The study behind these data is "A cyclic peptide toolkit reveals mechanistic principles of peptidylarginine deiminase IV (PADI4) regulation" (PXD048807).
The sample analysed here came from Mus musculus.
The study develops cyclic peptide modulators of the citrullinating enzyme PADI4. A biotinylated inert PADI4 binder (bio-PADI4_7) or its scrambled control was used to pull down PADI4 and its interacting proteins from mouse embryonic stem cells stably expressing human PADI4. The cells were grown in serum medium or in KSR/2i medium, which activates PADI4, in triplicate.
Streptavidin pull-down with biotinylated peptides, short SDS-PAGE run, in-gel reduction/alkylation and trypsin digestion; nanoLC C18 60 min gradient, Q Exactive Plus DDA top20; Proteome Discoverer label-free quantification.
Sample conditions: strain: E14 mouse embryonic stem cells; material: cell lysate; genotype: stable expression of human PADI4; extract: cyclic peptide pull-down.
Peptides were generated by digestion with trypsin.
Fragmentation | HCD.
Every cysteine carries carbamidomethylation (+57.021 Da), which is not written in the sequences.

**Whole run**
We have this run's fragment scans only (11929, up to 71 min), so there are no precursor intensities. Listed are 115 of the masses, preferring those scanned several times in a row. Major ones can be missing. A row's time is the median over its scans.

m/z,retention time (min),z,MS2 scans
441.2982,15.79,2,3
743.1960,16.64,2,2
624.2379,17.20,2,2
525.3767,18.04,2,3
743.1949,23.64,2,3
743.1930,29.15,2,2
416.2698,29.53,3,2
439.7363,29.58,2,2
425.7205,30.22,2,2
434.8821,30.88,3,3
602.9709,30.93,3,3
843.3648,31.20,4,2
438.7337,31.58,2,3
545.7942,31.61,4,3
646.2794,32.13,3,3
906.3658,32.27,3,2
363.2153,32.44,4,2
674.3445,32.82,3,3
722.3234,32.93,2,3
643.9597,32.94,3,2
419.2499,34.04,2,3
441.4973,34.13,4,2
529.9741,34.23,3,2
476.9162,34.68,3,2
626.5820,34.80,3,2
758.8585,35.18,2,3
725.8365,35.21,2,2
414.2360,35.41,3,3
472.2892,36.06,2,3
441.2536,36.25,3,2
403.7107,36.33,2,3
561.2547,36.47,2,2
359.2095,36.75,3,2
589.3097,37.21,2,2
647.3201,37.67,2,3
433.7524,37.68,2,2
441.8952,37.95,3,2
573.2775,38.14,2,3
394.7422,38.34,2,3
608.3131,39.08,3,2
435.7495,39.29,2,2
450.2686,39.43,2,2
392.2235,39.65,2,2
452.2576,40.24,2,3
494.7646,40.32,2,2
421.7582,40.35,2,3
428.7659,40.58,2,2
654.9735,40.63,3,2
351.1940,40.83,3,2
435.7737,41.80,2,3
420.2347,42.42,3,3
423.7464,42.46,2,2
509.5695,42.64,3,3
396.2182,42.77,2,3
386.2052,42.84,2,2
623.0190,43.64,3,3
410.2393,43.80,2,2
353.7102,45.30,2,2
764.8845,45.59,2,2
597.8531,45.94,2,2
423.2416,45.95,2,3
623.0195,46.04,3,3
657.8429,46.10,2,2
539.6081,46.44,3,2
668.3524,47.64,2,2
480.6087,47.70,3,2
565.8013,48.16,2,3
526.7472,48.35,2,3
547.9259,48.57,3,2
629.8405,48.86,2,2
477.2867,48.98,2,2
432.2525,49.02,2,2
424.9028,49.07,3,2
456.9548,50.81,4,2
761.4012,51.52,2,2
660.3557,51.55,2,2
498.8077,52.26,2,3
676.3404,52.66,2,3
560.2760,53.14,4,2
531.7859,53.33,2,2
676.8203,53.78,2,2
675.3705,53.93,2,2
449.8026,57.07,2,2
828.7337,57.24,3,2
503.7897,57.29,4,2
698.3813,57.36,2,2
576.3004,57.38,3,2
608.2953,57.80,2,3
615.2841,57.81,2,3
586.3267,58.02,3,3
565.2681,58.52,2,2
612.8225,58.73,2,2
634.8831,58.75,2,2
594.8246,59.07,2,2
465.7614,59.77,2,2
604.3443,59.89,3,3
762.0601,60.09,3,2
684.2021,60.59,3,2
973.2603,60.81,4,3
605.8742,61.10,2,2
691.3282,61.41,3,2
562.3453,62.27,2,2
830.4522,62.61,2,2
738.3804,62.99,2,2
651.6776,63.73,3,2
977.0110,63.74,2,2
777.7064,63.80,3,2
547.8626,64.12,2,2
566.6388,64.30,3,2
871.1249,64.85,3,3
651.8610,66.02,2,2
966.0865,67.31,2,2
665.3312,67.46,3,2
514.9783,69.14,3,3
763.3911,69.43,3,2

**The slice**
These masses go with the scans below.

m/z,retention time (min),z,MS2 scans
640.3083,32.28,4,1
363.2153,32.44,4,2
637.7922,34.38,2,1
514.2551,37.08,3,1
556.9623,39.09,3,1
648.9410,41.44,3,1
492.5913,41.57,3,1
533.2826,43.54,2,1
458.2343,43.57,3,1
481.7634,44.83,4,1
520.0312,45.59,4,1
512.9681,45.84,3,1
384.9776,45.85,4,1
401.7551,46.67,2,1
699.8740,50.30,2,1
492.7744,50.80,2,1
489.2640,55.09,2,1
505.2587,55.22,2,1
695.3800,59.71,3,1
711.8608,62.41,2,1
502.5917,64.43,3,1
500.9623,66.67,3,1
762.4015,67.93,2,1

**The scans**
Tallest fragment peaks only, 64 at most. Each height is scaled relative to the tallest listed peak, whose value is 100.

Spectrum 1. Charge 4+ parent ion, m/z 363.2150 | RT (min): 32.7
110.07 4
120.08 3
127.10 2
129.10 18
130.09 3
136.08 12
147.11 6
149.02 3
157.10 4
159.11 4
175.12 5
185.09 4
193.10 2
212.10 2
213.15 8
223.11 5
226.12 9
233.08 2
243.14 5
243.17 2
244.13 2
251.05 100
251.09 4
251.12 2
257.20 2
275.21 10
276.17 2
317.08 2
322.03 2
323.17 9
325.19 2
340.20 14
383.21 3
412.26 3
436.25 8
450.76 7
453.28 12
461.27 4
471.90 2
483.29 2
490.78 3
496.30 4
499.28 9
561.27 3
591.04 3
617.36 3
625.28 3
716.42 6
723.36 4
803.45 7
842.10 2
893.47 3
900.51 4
Assignment: KNPLPPSVGVADKK
P(correct): 0.99
Could also be: none in contention
Matched peaks: 147.11 [y1], 275.21 [y2], 461.27 [y4], 617.36 [y6], 716.42 [y7], 803.45 [y8], 900.51 [y9], 450.76 [y9^2+], 499.28 [y10^2+], 243.14 [b2], 340.20 [b3], 453.28 [b4], 129.10 [y1-H2O], 130.09 [y1-NH3], 257.20 [y2-H2O], 490.78 [y10-NH3^2+], 226.12 [b2-NH3], 323.17 [b3-NH3], 436.25 [b4-NH3], 244.13 [internal-SVG], 325.19 [internal-NPL]

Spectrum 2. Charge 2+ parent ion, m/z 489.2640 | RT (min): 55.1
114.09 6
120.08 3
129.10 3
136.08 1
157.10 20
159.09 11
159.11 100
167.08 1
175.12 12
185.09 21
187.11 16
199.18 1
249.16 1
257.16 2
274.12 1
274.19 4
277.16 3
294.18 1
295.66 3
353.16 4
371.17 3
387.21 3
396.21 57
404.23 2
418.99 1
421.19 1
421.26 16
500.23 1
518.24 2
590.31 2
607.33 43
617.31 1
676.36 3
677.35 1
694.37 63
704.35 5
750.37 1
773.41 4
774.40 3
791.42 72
Assignment: SVPSWFVR
P(correct): 0.99
Could also be: none in contention
Matched peaks: 175.12 [y1], 274.19 [y2], 421.26 [y3], 607.33 [y4], 694.37 [y5], 791.42 [y6], 396.21 [y6^2+], 187.11 [b2], 257.16 [y2-NH3], 404.23 [y3-NH3], 590.31 [y4-NH3], 295.66 [y4-NH3^2+], 676.36 [y5-H2O], 773.41 [y6-H2O], 774.40 [y6-NH3], 387.21 [y6-H2O^2+], 159.11 [a2], 157.10 [internal-PS-CO], 167.08 [internal-PS-H2O], 185.09 [internal-PS], 274.12 [internal-SW], 353.16 [internal-PSW-H2O], 371.17 [internal-PSW], 518.24 [internal-PSWF], 617.31 [internal-PSWFV], 120.08 [immonium F], 159.09 [immonium W]

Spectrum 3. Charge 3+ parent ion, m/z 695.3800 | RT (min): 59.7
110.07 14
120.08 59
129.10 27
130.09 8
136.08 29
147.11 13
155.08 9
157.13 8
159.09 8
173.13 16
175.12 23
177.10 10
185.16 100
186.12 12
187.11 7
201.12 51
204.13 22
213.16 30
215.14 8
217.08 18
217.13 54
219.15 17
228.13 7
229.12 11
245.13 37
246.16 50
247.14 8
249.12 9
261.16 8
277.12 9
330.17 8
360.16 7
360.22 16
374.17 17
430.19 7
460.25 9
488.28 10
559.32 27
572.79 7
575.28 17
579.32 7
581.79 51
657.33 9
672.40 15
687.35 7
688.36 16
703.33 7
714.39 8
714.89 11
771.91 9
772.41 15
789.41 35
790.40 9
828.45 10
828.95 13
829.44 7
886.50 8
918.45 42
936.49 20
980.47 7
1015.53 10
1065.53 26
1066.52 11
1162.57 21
Assignment: VISELN[+0.9840]GKNIEDVIAQGVGK
P(correct): 0.90
Could also be: VISELNGKN[+0.9840]IEDVIAQGVGK, probability 0.10
Positional isomers that this scan does not fully resolve.
Matched peaks (best match): 147.11 [y1], 204.13 [y2], 360.22 [y4], 488.28 [y5], 559.32 [y6], 672.40 [y7], 886.50 [y9], 1015.53 [y10], 714.39 [y14^2+], 771.91 [y15^2+], 828.45 [y16^2+], 936.49 [y18^2+], 213.16 [b2], 657.33 [b12^2+], 129.10 [y1-H2O], 130.09 [y1-NH3], 186.12 [y2-H2O], 187.11 [y2-NH3], 185.16 [a2], 330.17 [internal-ISE], 714.89 [y14^2+ 13C], 772.41 [y15^2+ 13C], 828.95 [y16^2+ 13C]

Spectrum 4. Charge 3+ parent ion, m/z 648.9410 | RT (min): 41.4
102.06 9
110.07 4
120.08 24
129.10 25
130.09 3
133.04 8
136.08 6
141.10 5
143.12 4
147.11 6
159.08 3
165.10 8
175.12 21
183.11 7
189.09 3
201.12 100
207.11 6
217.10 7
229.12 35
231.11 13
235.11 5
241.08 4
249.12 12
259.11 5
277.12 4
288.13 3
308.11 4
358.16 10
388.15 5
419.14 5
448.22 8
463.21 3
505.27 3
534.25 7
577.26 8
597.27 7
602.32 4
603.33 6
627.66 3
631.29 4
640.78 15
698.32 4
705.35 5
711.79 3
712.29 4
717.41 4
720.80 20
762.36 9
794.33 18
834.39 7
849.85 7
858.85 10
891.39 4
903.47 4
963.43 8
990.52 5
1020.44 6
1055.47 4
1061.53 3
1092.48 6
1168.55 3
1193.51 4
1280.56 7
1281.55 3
Assignment: DLEFCSTEEEKETGDR
P(correct): 0.99
Could also be: none in contention
Matched peaks: 175.12 [y1], 448.22 [y4], 577.26 [y5], 705.35 [y6], 834.39 [y7], 963.43 [y8], 1092.48 [y9], 597.27 [y10^2+], 1280.56 [y11], 640.78 [y11^2+], 720.80 [y12^2+], 794.33 [y13^2+], 858.85 [y14^2+], 229.12 [b2], 358.16 [b3], 711.79 [y12-H2O^2+], 712.29 [y12-NH3^2+], 849.85 [y14-H2O^2+], 201.12 [a2], 159.08 [internal-TG], 189.09 [internal-ST], 249.12 [internal-EF-CO], 259.11 [internal-EF-H2O], 277.12 [internal-EF], 308.11 [internal-FC], 102.06 [immonium E], 120.08 [immonium F], 133.04 [immonium C(cam)]

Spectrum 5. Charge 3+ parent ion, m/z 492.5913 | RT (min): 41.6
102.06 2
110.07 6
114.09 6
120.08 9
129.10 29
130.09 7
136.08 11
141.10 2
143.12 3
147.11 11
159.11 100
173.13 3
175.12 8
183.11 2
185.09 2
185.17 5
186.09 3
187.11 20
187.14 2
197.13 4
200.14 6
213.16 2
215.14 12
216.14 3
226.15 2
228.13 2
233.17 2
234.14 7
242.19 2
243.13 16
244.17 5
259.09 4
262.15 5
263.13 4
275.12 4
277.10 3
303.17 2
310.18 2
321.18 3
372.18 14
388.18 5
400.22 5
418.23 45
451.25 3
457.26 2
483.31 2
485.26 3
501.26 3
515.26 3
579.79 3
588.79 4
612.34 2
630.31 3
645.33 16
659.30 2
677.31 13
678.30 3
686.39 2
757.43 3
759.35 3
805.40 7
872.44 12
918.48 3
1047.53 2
Assignment: SVLEEIKGSDPSSK
P(correct): 0.99
Could also be: none in contention
Matched peaks: 147.11 [y1], 234.14 [y2], 321.18 [y3], 418.23 [y4], 677.31 [y7], 805.40 [y8], 918.48 [y9], 1047.53 [y10], 588.79 [y11^2+], 645.33 [y12^2+], 187.11 [b2], 129.10 [y1-H2O], 130.09 [y1-NH3], 216.14 [y2-H2O], 303.17 [y3-H2O], 400.22 [y4-H2O], 659.30 [y7-H2O], 515.26 [y10-H2O^2+], 579.79 [y11-H2O^2+], 159.11 [a2], 185.09 [internal-PS], 185.17 [internal-VL-CO], 213.16 [internal-VL], 215.14 [internal-LE-CO], 242.19 [internal-IK], 243.13 [internal-LE], 259.09 [internal-EE], 372.18 [internal-LEE], 388.18 [internal-KGSD], 485.26 [internal-LEEI], 102.06 [immonium E]

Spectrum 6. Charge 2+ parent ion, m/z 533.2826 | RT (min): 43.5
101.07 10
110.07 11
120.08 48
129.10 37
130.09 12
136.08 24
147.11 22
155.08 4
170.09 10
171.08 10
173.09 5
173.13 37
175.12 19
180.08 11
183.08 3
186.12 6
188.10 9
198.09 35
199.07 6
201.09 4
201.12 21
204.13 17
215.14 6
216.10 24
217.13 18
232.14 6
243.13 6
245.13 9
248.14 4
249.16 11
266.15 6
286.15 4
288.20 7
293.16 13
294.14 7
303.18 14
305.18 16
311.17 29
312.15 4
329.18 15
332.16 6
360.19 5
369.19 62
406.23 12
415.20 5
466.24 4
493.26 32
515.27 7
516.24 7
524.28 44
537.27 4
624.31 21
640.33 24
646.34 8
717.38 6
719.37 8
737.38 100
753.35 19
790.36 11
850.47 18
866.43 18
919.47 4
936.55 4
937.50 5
Assignment: QSLPFSTTGK
P(correct): 0.99
Could also be: none in contention
Matched peaks: 147.11 [y1], 204.13 [y2], 305.18 [y3], 406.23 [y4], 493.26 [y5], 640.33 [y6], 737.38 [y7], 369.19 [y7^2+], 850.47 [y8], 937.50 [y9], 216.10 [b2], 329.18 [b3], 129.10 [y1-H2O], 130.09 [y1-NH3], 186.12 [y2-H2O], 719.37 [y7-H2O], 360.19 [y7-H2O^2+], 198.09 [b2-H2O], 199.07 [b2-NH3], 311.17 [b3-H2O], 312.15 [b3-NH3], 101.07 [a1], 188.10 [a2], 524.28 [prec-H2O^2+], 173.13 [internal-SL-CO], 201.12 [internal-SL], 217.13 [internal-PF-CO], 245.13 [internal-PF], 332.16 [internal-PFS], 120.08 [immonium F]

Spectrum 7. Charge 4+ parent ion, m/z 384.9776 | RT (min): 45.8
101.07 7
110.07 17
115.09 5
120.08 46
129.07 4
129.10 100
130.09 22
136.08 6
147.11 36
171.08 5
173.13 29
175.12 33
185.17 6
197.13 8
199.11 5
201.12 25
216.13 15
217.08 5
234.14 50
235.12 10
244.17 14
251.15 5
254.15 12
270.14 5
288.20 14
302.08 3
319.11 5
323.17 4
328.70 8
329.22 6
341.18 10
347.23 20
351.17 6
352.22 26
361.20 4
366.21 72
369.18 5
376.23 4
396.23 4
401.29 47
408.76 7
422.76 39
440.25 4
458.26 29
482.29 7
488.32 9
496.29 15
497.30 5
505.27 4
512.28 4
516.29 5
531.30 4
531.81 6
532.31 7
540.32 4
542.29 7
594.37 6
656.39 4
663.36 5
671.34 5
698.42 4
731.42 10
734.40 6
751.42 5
Assignment: SLKPAPHLFAQLSK
P(correct): 0.99
Could also be: none in contention
Matched peaks: 147.11 [y1], 234.14 [y2], 347.23 [y3], 201.12 [b2], 329.22 [b3], 497.30 [b5], 731.42 [b7], 366.21 [b7^2+], 422.76 [b8^2+], 496.29 [b9^2+], 531.81 [b10^2+], 129.10 [y1-H2O], 130.09 [y1-NH3], 216.13 [y2-H2O], 458.26 [y4-NH3], 512.28 [y9-NH3^2+], 173.13 [a2], 235.12 [internal-PH], 251.15 [internal-HL], 516.29 [internal-PAPHL], 663.36 [internal-PAPHLF], 101.07 [immonium Q], 110.07 [immonium H], 120.08 [immonium F], 532.31 [b10^2+ 13C]

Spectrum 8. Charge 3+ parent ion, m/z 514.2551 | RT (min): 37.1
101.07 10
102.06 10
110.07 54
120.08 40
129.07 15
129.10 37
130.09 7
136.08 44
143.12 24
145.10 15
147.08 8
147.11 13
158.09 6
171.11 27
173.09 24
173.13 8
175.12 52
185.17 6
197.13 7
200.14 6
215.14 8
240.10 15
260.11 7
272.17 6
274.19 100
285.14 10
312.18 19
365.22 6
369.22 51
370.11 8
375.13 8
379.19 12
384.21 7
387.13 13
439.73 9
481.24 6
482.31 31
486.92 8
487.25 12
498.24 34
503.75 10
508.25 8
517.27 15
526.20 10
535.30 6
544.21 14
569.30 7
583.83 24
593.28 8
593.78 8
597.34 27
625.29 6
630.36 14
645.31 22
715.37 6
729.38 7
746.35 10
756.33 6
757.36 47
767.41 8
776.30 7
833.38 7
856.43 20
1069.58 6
Assignment: QQM[+15.9949]LEQHLQDVR
P(correct): 0.99
Could also be: none in contention
Matched peaks: 175.12 [y1], 274.19 [y2], 517.27 [y4], 630.36 [y5], 767.41 [y6], 384.21 [y6^2+], 569.30 [y9^2+], 158.09 [y1-NH3], 439.73 [y7-NH3^2+], 503.75 [y8-H2O^2+], 240.10 [b2-NH3], 387.13 [b3-NH3], 756.33 [b6-H2O], 625.29 [b10-H2O^2+], 101.07 [a1], 508.25 [prec-H2O^3+], 102.06 [immonium E], 110.07 [immonium H]

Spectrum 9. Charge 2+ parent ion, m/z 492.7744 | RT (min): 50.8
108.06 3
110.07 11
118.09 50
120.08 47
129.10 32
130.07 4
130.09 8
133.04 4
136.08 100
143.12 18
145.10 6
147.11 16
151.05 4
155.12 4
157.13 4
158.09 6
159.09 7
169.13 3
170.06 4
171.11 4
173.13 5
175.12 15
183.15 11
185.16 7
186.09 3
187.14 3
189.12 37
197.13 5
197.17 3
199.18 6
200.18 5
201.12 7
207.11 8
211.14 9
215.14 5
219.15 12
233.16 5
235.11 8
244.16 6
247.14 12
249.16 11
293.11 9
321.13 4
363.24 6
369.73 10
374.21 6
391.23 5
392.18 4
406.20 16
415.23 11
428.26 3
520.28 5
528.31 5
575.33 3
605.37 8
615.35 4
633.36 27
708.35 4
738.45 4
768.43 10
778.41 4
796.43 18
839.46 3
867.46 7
Assignment: KVYELYAV
P(correct): 0.99
Could also be: none in contention
Matched peaks: 118.09 [y1], 189.12 [y2], 391.23 [b3], 520.28 [b4], 633.36 [b5], 796.43 [b6], 867.46 [b7], 171.11 [y2-H2O], 211.14 [b2-NH3], 615.35 [b5-H2O], 778.41 [b6-H2O], 200.18 [a2], 363.24 [a3], 768.43 [a6], 207.11 [internal-YA-CO], 235.11 [internal-YA], 293.11 [internal-YE], 392.18 [internal-VYE], 406.20 [internal-YEL], 136.08 [immonium Y]

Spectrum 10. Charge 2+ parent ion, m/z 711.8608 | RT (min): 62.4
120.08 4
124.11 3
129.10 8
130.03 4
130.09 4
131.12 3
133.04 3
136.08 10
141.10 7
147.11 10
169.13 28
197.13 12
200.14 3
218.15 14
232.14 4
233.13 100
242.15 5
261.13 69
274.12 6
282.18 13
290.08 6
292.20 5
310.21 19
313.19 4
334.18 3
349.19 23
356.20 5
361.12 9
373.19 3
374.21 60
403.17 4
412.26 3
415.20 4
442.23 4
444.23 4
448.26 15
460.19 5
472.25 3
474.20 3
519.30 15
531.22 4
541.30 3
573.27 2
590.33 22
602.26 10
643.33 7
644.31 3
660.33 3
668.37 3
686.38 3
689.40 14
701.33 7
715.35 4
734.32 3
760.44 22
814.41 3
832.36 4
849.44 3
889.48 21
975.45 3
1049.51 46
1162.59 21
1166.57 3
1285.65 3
Assignment: M[+15.9949]LLCEAVAAVMAK
P(correct): 0.99
Could also be: none in contention
Matched peaks: 147.11 [y1], 218.15 [y2], 349.19 [y3], 448.26 [y4], 519.30 [y5], 590.33 [y6], 689.40 [y7], 760.44 [y8], 889.48 [y9], 1049.51 [y10], 1162.59 [y11], 261.13 [b2], 374.21 [b3], 734.32 [b6], 129.10 [y1-H2O], 130.09 [y1-NH3], 200.14 [y2-H2O], 197.13 [b2-CH4SO], 310.21 [b3-CH4SO], 356.20 [b3-H2O], 233.13 [a2], 242.15 [internal-AVA], 274.12 [internal-LC], 290.08 [internal-CE], 313.19 [internal-AVAA], 361.12 [internal-CEA], 373.19 [internal-AAVM], 403.17 [internal-LCE], 460.19 [internal-CEAV], 474.20 [internal-LCEA], 133.04 [immonium C(cam)]

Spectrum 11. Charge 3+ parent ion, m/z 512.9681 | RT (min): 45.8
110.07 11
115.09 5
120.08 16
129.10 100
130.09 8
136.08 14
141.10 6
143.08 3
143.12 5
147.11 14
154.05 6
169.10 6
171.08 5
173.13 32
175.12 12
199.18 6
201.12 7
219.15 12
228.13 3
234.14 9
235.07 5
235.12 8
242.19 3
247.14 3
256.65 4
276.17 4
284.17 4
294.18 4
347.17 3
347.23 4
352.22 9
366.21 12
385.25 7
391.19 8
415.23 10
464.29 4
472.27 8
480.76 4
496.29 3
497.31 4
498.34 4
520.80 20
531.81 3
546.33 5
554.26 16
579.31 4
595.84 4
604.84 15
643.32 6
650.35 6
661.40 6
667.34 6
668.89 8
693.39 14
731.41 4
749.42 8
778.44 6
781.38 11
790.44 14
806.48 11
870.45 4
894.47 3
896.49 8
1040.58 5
Same neutral mass as scan 7, in a different charge state and at about the same time. Recurring here: that scan's b5, b7, b7^2+, b9^2+, b10^2+, y1, y2 and y3.
Assignment: SLKPAPHLFAQLSK
P(correct): 0.99
Could also be: none in contention
Matched peaks: 147.11 [y1], 234.14 [y2], 347.23 [y3], 546.33 [y5], 693.39 [y6], 806.48 [y7], 472.27 [y8^2+], 1040.58 [y9], 520.80 [y9^2+], 604.84 [y11^2+], 668.89 [y12^2+], 201.12 [b2], 497.31 [b5], 731.41 [b7], 366.21 [b7^2+], 496.29 [b9^2+], 531.81 [b10^2+], 595.84 [b11^2+], 129.10 [y1-H2O], 130.09 [y1-NH3], 173.13 [a2], 347.17 [internal-FAQ], 110.07 [immonium H], 120.08 [immonium F]
Another precursor seems to contribute: SM[+15.9949]EYLPLR (2+, m/z 512.76): 175.12 [y1], 235.07 [b2], 385.25 [y3], 498.34 [y4], 661.40 [y5], 790.44 [y6]

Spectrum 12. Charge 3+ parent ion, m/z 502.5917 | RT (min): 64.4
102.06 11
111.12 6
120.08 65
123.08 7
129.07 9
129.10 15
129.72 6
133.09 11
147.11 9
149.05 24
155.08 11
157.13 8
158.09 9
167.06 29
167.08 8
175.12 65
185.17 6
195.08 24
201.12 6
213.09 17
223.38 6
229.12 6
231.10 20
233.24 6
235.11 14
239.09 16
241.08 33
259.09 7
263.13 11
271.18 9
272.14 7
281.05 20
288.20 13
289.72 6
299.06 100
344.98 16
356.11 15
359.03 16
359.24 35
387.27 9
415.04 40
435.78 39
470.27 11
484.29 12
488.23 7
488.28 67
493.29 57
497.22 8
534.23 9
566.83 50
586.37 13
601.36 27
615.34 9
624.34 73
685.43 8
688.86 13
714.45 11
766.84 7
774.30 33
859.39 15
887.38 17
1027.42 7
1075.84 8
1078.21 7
Assignment: EEDFDRLLEALR
P(correct): 0.99
Could also be: none in contention
Matched peaks: 175.12 [y1], 288.20 [y2], 359.24 [y3], 488.28 [y4], 601.36 [y5], 714.45 [y6], 435.78 [y7^2+], 493.29 [y8^2+], 566.83 [y9^2+], 624.34 [y10^2+], 688.86 [y11^2+], 259.09 [b2], 158.09 [y1-NH3], 271.18 [y2-NH3], 470.27 [y4-H2O], 484.29 [y8-H2O^2+], 615.34 [y10-H2O^2+], 241.08 [b2-H2O], 356.11 [b3-H2O], 774.30 [b6-H2O], 102.06 [a1], 231.10 [a2], 272.14 [internal-DR], 534.23 [internal-DFDR], 120.08 [immonium F]

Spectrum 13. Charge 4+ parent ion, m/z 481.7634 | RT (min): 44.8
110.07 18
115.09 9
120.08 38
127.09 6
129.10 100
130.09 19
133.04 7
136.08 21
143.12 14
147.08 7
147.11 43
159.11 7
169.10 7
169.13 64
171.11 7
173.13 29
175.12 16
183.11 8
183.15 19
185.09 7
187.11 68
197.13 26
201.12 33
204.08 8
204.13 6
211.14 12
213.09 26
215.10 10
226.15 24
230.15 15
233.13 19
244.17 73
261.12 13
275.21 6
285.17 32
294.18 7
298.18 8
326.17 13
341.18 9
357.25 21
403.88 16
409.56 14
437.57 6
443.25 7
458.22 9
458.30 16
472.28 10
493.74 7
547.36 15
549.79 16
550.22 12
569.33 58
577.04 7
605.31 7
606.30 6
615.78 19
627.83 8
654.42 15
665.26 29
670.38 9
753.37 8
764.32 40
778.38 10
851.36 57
Assignment: KPDQHFKPYLTPDLPK
P(correct): 0.99
Could also be: none in contention
Matched peaks: 147.11 [y1], 244.17 [y2], 357.25 [y3], 472.28 [y4], 569.33 [y5], 285.17 [y5^2+], 670.38 [y6], 226.15 [b2], 341.18 [b3], 606.30 [b5], 753.37 [b6], 627.83 [b10^2+], 129.10 [y1-H2O], 130.09 [y1-NH3], 326.17 [internal-PDL], 110.07 [immonium H], 120.08 [immonium F], 136.08 [immonium Y]

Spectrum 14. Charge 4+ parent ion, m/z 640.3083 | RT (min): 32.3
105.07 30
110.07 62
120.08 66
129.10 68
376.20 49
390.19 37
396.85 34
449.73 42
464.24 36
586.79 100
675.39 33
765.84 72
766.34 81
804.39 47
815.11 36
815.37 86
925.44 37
Assignment: unassigned

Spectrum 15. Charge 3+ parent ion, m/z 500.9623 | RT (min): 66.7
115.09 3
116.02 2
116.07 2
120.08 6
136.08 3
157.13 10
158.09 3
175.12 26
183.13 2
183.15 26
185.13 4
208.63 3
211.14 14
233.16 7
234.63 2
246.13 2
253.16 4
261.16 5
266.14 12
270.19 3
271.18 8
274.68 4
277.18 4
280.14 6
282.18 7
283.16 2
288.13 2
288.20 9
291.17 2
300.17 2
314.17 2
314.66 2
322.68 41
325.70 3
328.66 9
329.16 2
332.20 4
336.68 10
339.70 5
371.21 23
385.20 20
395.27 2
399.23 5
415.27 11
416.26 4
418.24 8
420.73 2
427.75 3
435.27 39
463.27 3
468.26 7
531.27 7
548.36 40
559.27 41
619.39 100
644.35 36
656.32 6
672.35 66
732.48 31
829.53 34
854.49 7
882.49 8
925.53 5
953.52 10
Assignment: LRECLPLAIFLR
P(correct): 0.99
Could also be: none in contention
Matched peaks: 175.12 [y1], 288.20 [y2], 435.27 [y3], 548.36 [y4], 274.68 [y4^2+], 619.39 [y5], 732.48 [y6], 829.53 [y7], 415.27 [y7^2+], 463.27 [y11^3+], 270.19 [b2], 399.23 [b3], 559.27 [b4], 280.14 [b4^2+], 672.35 [b5], 336.68 [b5^2+], 385.20 [b6^2+], 882.49 [b7], 953.52 [b8], 158.09 [y1-NH3], 271.18 [y2-NH3], 418.24 [y3-NH3], 253.16 [b2-NH3], 468.26 [b8-H2O^2+], 531.27 [a4], 644.35 [a5], 854.49 [a7], 157.13 [internal-LA-CO], 183.15 [internal-LP-CO], 185.13 [internal-LA], 211.14 [internal-LP], 233.16 [internal-IF-CO], 261.16 [internal-IF], 282.18 [internal-PLA], 332.20 [internal-AIF], 395.27 [internal-LPLA], 120.08 [immonium F]

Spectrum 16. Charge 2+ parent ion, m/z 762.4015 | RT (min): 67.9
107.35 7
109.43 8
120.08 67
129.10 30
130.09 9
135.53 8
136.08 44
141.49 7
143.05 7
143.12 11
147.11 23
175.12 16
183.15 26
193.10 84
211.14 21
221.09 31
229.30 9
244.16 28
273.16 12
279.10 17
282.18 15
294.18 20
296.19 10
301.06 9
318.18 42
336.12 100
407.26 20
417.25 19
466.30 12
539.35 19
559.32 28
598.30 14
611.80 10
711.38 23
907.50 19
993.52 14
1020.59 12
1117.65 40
Assignment: GYDAPLCNLILFK
P(correct): 0.99
Could also be: none in contention
Matched peaks: 147.11 [y1], 294.18 [y2], 407.26 [y3], 907.50 [y7], 1020.59 [y8], 1117.65 [y9], 559.32 [y9^2+], 221.09 [b2], 336.12 [b3], 129.10 [y1-H2O], 130.09 [y1-NH3], 193.10 [a2], 183.15 [internal-PL-CO], 211.14 [internal-PL], 279.10 [internal-YD], 282.18 [internal-APL], 598.30 [internal-PLCNL], 711.38 [internal-PLCNLI], 120.08 [immonium F], 136.08 [immonium Y]

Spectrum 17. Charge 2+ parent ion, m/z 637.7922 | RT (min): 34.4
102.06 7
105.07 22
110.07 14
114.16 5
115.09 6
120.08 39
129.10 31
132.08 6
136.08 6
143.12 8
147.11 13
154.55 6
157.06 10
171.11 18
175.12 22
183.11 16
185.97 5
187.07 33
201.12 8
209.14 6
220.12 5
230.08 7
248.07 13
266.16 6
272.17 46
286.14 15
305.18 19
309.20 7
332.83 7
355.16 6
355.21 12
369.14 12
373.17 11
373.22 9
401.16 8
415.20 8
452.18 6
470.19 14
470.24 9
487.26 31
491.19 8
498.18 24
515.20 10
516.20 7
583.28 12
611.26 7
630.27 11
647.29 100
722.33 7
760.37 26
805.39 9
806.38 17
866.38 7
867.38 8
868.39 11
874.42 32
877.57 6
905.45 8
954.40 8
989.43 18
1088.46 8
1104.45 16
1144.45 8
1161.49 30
Assignment: LGDDNLCNTPR
P(correct): 0.99
Could also be: none in contention
Matched peaks: 175.12 [y1], 272.17 [y2], 373.22 [y3], 487.26 [y4], 647.29 [y5], 760.37 [y6], 874.42 [y7], 989.43 [y8], 1104.45 [y9], 1161.49 [y10], 171.11 [b2], 286.14 [b3], 401.16 [b4], 515.20 [b5], 355.21 [y3-H2O], 470.24 [y4-NH3], 630.27 [y5-NH3], 1144.45 [y10-NH3], 498.18 [b5-NH3], 611.26 [b6-NH3], 143.12 [a2], 373.17 [a4], 230.08 [internal-DN]
Another precursor seems to contribute: SCSGVEFSTSGSSNTDTGK (3+, m/z 636.60): 147.11 [y1], 248.07 [b2], 305.18 [y3], 491.19 [b5], 722.33 [y7], 866.38 [y9]

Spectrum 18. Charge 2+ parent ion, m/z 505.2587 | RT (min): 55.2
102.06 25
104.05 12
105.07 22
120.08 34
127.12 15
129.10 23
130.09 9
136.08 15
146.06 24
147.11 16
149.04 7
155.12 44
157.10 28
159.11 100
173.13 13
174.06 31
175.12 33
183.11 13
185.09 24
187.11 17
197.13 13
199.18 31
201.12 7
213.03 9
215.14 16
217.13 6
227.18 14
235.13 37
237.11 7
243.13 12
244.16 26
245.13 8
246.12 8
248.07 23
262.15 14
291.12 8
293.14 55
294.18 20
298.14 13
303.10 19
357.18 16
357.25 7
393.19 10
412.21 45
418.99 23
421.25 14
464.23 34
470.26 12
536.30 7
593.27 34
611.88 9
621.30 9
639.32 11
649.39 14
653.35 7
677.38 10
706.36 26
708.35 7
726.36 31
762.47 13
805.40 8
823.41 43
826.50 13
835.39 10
Relative to scan 2, the neutral mass is about 31.99 Da heavier. Recurring here: that scan's b2, y1 and y3. Moved by the same mass, divided by the ion's charge: that scan's y4 to 639.32, y5 to 726.36, y6 to 823.41, y6^2+ to 412.21.
Assignment: SVPSW[+31.9898]FVR
P(correct): 0.90
Could also be: none in contention
Matched peaks: 175.12 [y1], 421.25 [y3], 639.32 [y4], 726.36 [y5], 823.41 [y6], 412.21 [y6^2+], 187.11 [b2], 835.39 [b7], 708.35 [y5-H2O], 805.40 [y6-H2O], 159.11 [a2], 120.08 [immonium F]

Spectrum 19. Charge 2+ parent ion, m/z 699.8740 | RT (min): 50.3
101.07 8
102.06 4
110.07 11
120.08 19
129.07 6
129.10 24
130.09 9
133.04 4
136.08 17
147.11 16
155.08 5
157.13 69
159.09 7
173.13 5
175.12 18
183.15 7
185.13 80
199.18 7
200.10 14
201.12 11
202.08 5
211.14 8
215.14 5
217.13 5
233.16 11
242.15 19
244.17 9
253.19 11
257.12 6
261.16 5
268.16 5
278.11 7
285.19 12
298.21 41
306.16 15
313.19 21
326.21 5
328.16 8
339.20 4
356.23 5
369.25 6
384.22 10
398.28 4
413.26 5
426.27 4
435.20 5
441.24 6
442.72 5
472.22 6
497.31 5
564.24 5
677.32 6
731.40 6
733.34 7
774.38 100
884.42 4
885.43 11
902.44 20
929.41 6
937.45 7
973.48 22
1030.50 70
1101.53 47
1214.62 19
Assignment: AILAGAQPIEEMR
P(correct): 0.99
Could also be: none in contention
Matched peaks: 175.12 [y1], 306.16 [y2], 435.20 [y3], 564.24 [y4], 677.32 [y5], 774.38 [y6], 902.44 [y7], 973.48 [y8], 1030.50 [y9], 1101.53 [y10], 1214.62 [y11], 185.13 [b2], 298.21 [b3], 369.25 [b4], 426.27 [b5], 497.31 [b6], 884.42 [y7-H2O], 442.72 [y7-H2O^2+], 157.13 [a2], 398.28 [a5], 129.07 [internal-AG], 183.15 [internal-PI-CO], 200.10 [internal-AQ], 211.14 [internal-PI], 242.15 [internal-LAG], 257.12 [internal-GAQ], 313.19 [internal-LAGA], 328.16 [internal-AGAQ], 339.20 [internal-QPI], 101.07 [immonium Q], 102.06 [immonium E]

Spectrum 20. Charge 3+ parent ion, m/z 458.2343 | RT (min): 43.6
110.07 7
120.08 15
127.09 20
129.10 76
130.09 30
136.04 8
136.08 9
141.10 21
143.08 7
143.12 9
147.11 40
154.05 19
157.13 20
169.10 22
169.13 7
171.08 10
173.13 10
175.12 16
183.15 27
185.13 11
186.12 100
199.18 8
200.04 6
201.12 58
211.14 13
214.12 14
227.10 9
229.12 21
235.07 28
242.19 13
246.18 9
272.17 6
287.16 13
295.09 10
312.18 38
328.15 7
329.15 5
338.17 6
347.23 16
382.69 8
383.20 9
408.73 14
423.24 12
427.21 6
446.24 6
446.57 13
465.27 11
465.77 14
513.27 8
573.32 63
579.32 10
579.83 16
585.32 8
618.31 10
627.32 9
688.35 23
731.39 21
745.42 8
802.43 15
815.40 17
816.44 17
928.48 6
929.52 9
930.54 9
Assignment: SM[+15.9949]LPLSTSLDHR
P(correct): 0.90
Could also be: none in contention
Matched peaks: 175.12 [y1], 312.18 [y2], 627.32 [y5], 815.40 [y7], 928.48 [y8], 513.27 [y9^2+], 235.07 [b2], 171.08 [b2-CH4SO], 110.07 [immonium H]
Another precursor seems to contribute: NVDILKDPETVK (3+, m/z 457.59): 147.11 [y1], 214.12 [b2], 246.18 [y2], 329.15 [b3], 347.23 [y3], 573.32 [y5], 688.35 [y6], 816.44 [y7]

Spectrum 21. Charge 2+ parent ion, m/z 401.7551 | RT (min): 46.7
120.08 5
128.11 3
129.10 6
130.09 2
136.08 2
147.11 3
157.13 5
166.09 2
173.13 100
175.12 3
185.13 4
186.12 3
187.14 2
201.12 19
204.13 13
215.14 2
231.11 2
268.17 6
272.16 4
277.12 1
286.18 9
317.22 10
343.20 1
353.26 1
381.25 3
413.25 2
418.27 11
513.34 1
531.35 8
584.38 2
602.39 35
Assignment: TVAASILK
P(correct): 0.95
Could also be: none in contention
Matched peaks: 147.11 [y1], 531.35 [y5], 602.39 [y6], 201.12 [b2], 272.16 [b3], 343.20 [b4], 129.10 [y1-H2O], 130.09 [y1-NH3], 513.34 [y5-H2O], 584.38 [y6-H2O], 173.13 [a2]

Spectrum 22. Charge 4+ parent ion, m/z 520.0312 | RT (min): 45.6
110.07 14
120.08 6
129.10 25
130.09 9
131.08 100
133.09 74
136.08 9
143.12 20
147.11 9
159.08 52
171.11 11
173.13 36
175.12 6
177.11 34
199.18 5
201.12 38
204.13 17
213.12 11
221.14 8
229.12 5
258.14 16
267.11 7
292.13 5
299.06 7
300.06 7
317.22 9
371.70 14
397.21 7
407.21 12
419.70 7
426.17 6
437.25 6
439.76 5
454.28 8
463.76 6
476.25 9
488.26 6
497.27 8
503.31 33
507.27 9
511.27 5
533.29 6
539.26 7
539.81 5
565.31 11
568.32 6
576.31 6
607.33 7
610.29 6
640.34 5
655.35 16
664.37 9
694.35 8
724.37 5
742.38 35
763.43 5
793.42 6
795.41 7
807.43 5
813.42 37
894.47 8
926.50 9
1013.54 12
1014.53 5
Assignment: SAVADKHELLSLASSNHLGK
P(correct): 0.99
Could also be: none in contention
Matched peaks: 147.11 [y1], 204.13 [y2], 317.22 [y3], 454.28 [y4], 568.32 [y5], 655.35 [y6], 742.38 [y7], 371.70 [y7^2+], 813.42 [y8], 407.21 [y8^2+], 926.50 [y9], 463.76 [y9^2+], 1013.54 [y10], 507.27 [y10^2+], 607.33 [y17^3+], 640.34 [y18^3+], 159.08 [b2], 258.14 [b3], 419.70 [b8^2+], 476.25 [b9^2+], 576.31 [b11^2+], 129.10 [y1-H2O], 130.09 [y1-NH3], 437.25 [y4-NH3], 724.37 [y7-H2O], 795.41 [y8-H2O], 131.08 [a2], 143.12 [internal-AV-CO], 171.11 [internal-AV], 173.13 [internal-LS-CO], 201.12 [internal-LS], 426.17 [internal-SSNH], 110.07 [immonium H]

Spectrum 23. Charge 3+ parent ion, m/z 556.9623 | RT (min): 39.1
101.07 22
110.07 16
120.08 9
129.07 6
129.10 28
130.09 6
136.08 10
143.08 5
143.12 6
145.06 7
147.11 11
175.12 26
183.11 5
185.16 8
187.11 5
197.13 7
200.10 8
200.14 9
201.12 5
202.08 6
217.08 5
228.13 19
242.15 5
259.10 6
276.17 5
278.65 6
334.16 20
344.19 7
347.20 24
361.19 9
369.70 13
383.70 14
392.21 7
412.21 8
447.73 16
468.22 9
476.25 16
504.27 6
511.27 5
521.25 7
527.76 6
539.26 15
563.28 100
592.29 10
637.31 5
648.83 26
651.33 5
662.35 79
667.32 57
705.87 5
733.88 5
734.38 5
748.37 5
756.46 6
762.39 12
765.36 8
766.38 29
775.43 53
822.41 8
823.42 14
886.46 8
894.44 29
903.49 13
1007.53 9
Assignment: AATHSAQVQLVSEATR
P(correct): 0.99
Could also be: none in contention
Matched peaks: 175.12 [y1], 276.17 [y2], 347.20 [y3], 476.25 [y4], 563.28 [y5], 662.35 [y6], 775.43 [y7], 903.49 [y8], 143.08 [b2], 468.22 [b5], 539.26 [b6], 667.32 [b7], 334.16 [b7^2+], 766.38 [b8], 383.70 [b8^2+], 894.44 [b9], 447.73 [b9^2+], 1007.53 [b10], 504.27 [b10^2+], 886.46 [y8-NH3], 521.25 [b6-H2O], 748.37 [b8-H2O], 187.11 [internal-VS], 200.10 [internal-AQ], 200.14 [internal-QV-CO], 217.08 [internal-SE], 228.13 [internal-QV], 242.15 [internal-QL], 101.07 [immonium Q], 110.07 [immonium H]

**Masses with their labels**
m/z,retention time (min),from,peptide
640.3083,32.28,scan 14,not assigned
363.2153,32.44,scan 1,KNPLPPSVGVADKK
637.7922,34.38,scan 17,LGDDNLCNTPR
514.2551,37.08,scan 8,QQM[+15.9949]LEQHLQDVR
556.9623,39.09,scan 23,AATHSAQVQLVSEATR
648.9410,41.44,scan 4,DLEFCSTEEEKETGDR
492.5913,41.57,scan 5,SVLEEIKGSDPSSK
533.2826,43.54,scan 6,QSLPFSTTGK
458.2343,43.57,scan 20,SM[+15.9949]LPLSTSLDHR
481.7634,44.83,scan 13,KPDQHFKPYLTPDLPK
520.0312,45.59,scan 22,SAVADKHELLSLASSNHLGK
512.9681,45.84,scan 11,SLKPAPHLFAQLSK
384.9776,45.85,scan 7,SLKPAPHLFAQLSK
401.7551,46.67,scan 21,TVAASILK
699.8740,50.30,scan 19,AILAGAQPIEEMR
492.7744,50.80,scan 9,KVYELYAV
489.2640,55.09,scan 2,SVPSWFVR
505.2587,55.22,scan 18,SVPSW[+31.9898]FVR
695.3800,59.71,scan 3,VISELN[+0.9840]GKNIEDVIAQGVGK (site uncertain)
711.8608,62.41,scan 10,M[+15.9949]LLCEAVAAVMAK
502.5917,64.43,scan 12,EEDFDRLLEALR
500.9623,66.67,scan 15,LRECLPLAIFLR
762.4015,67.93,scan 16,GYDAPLCNLILFK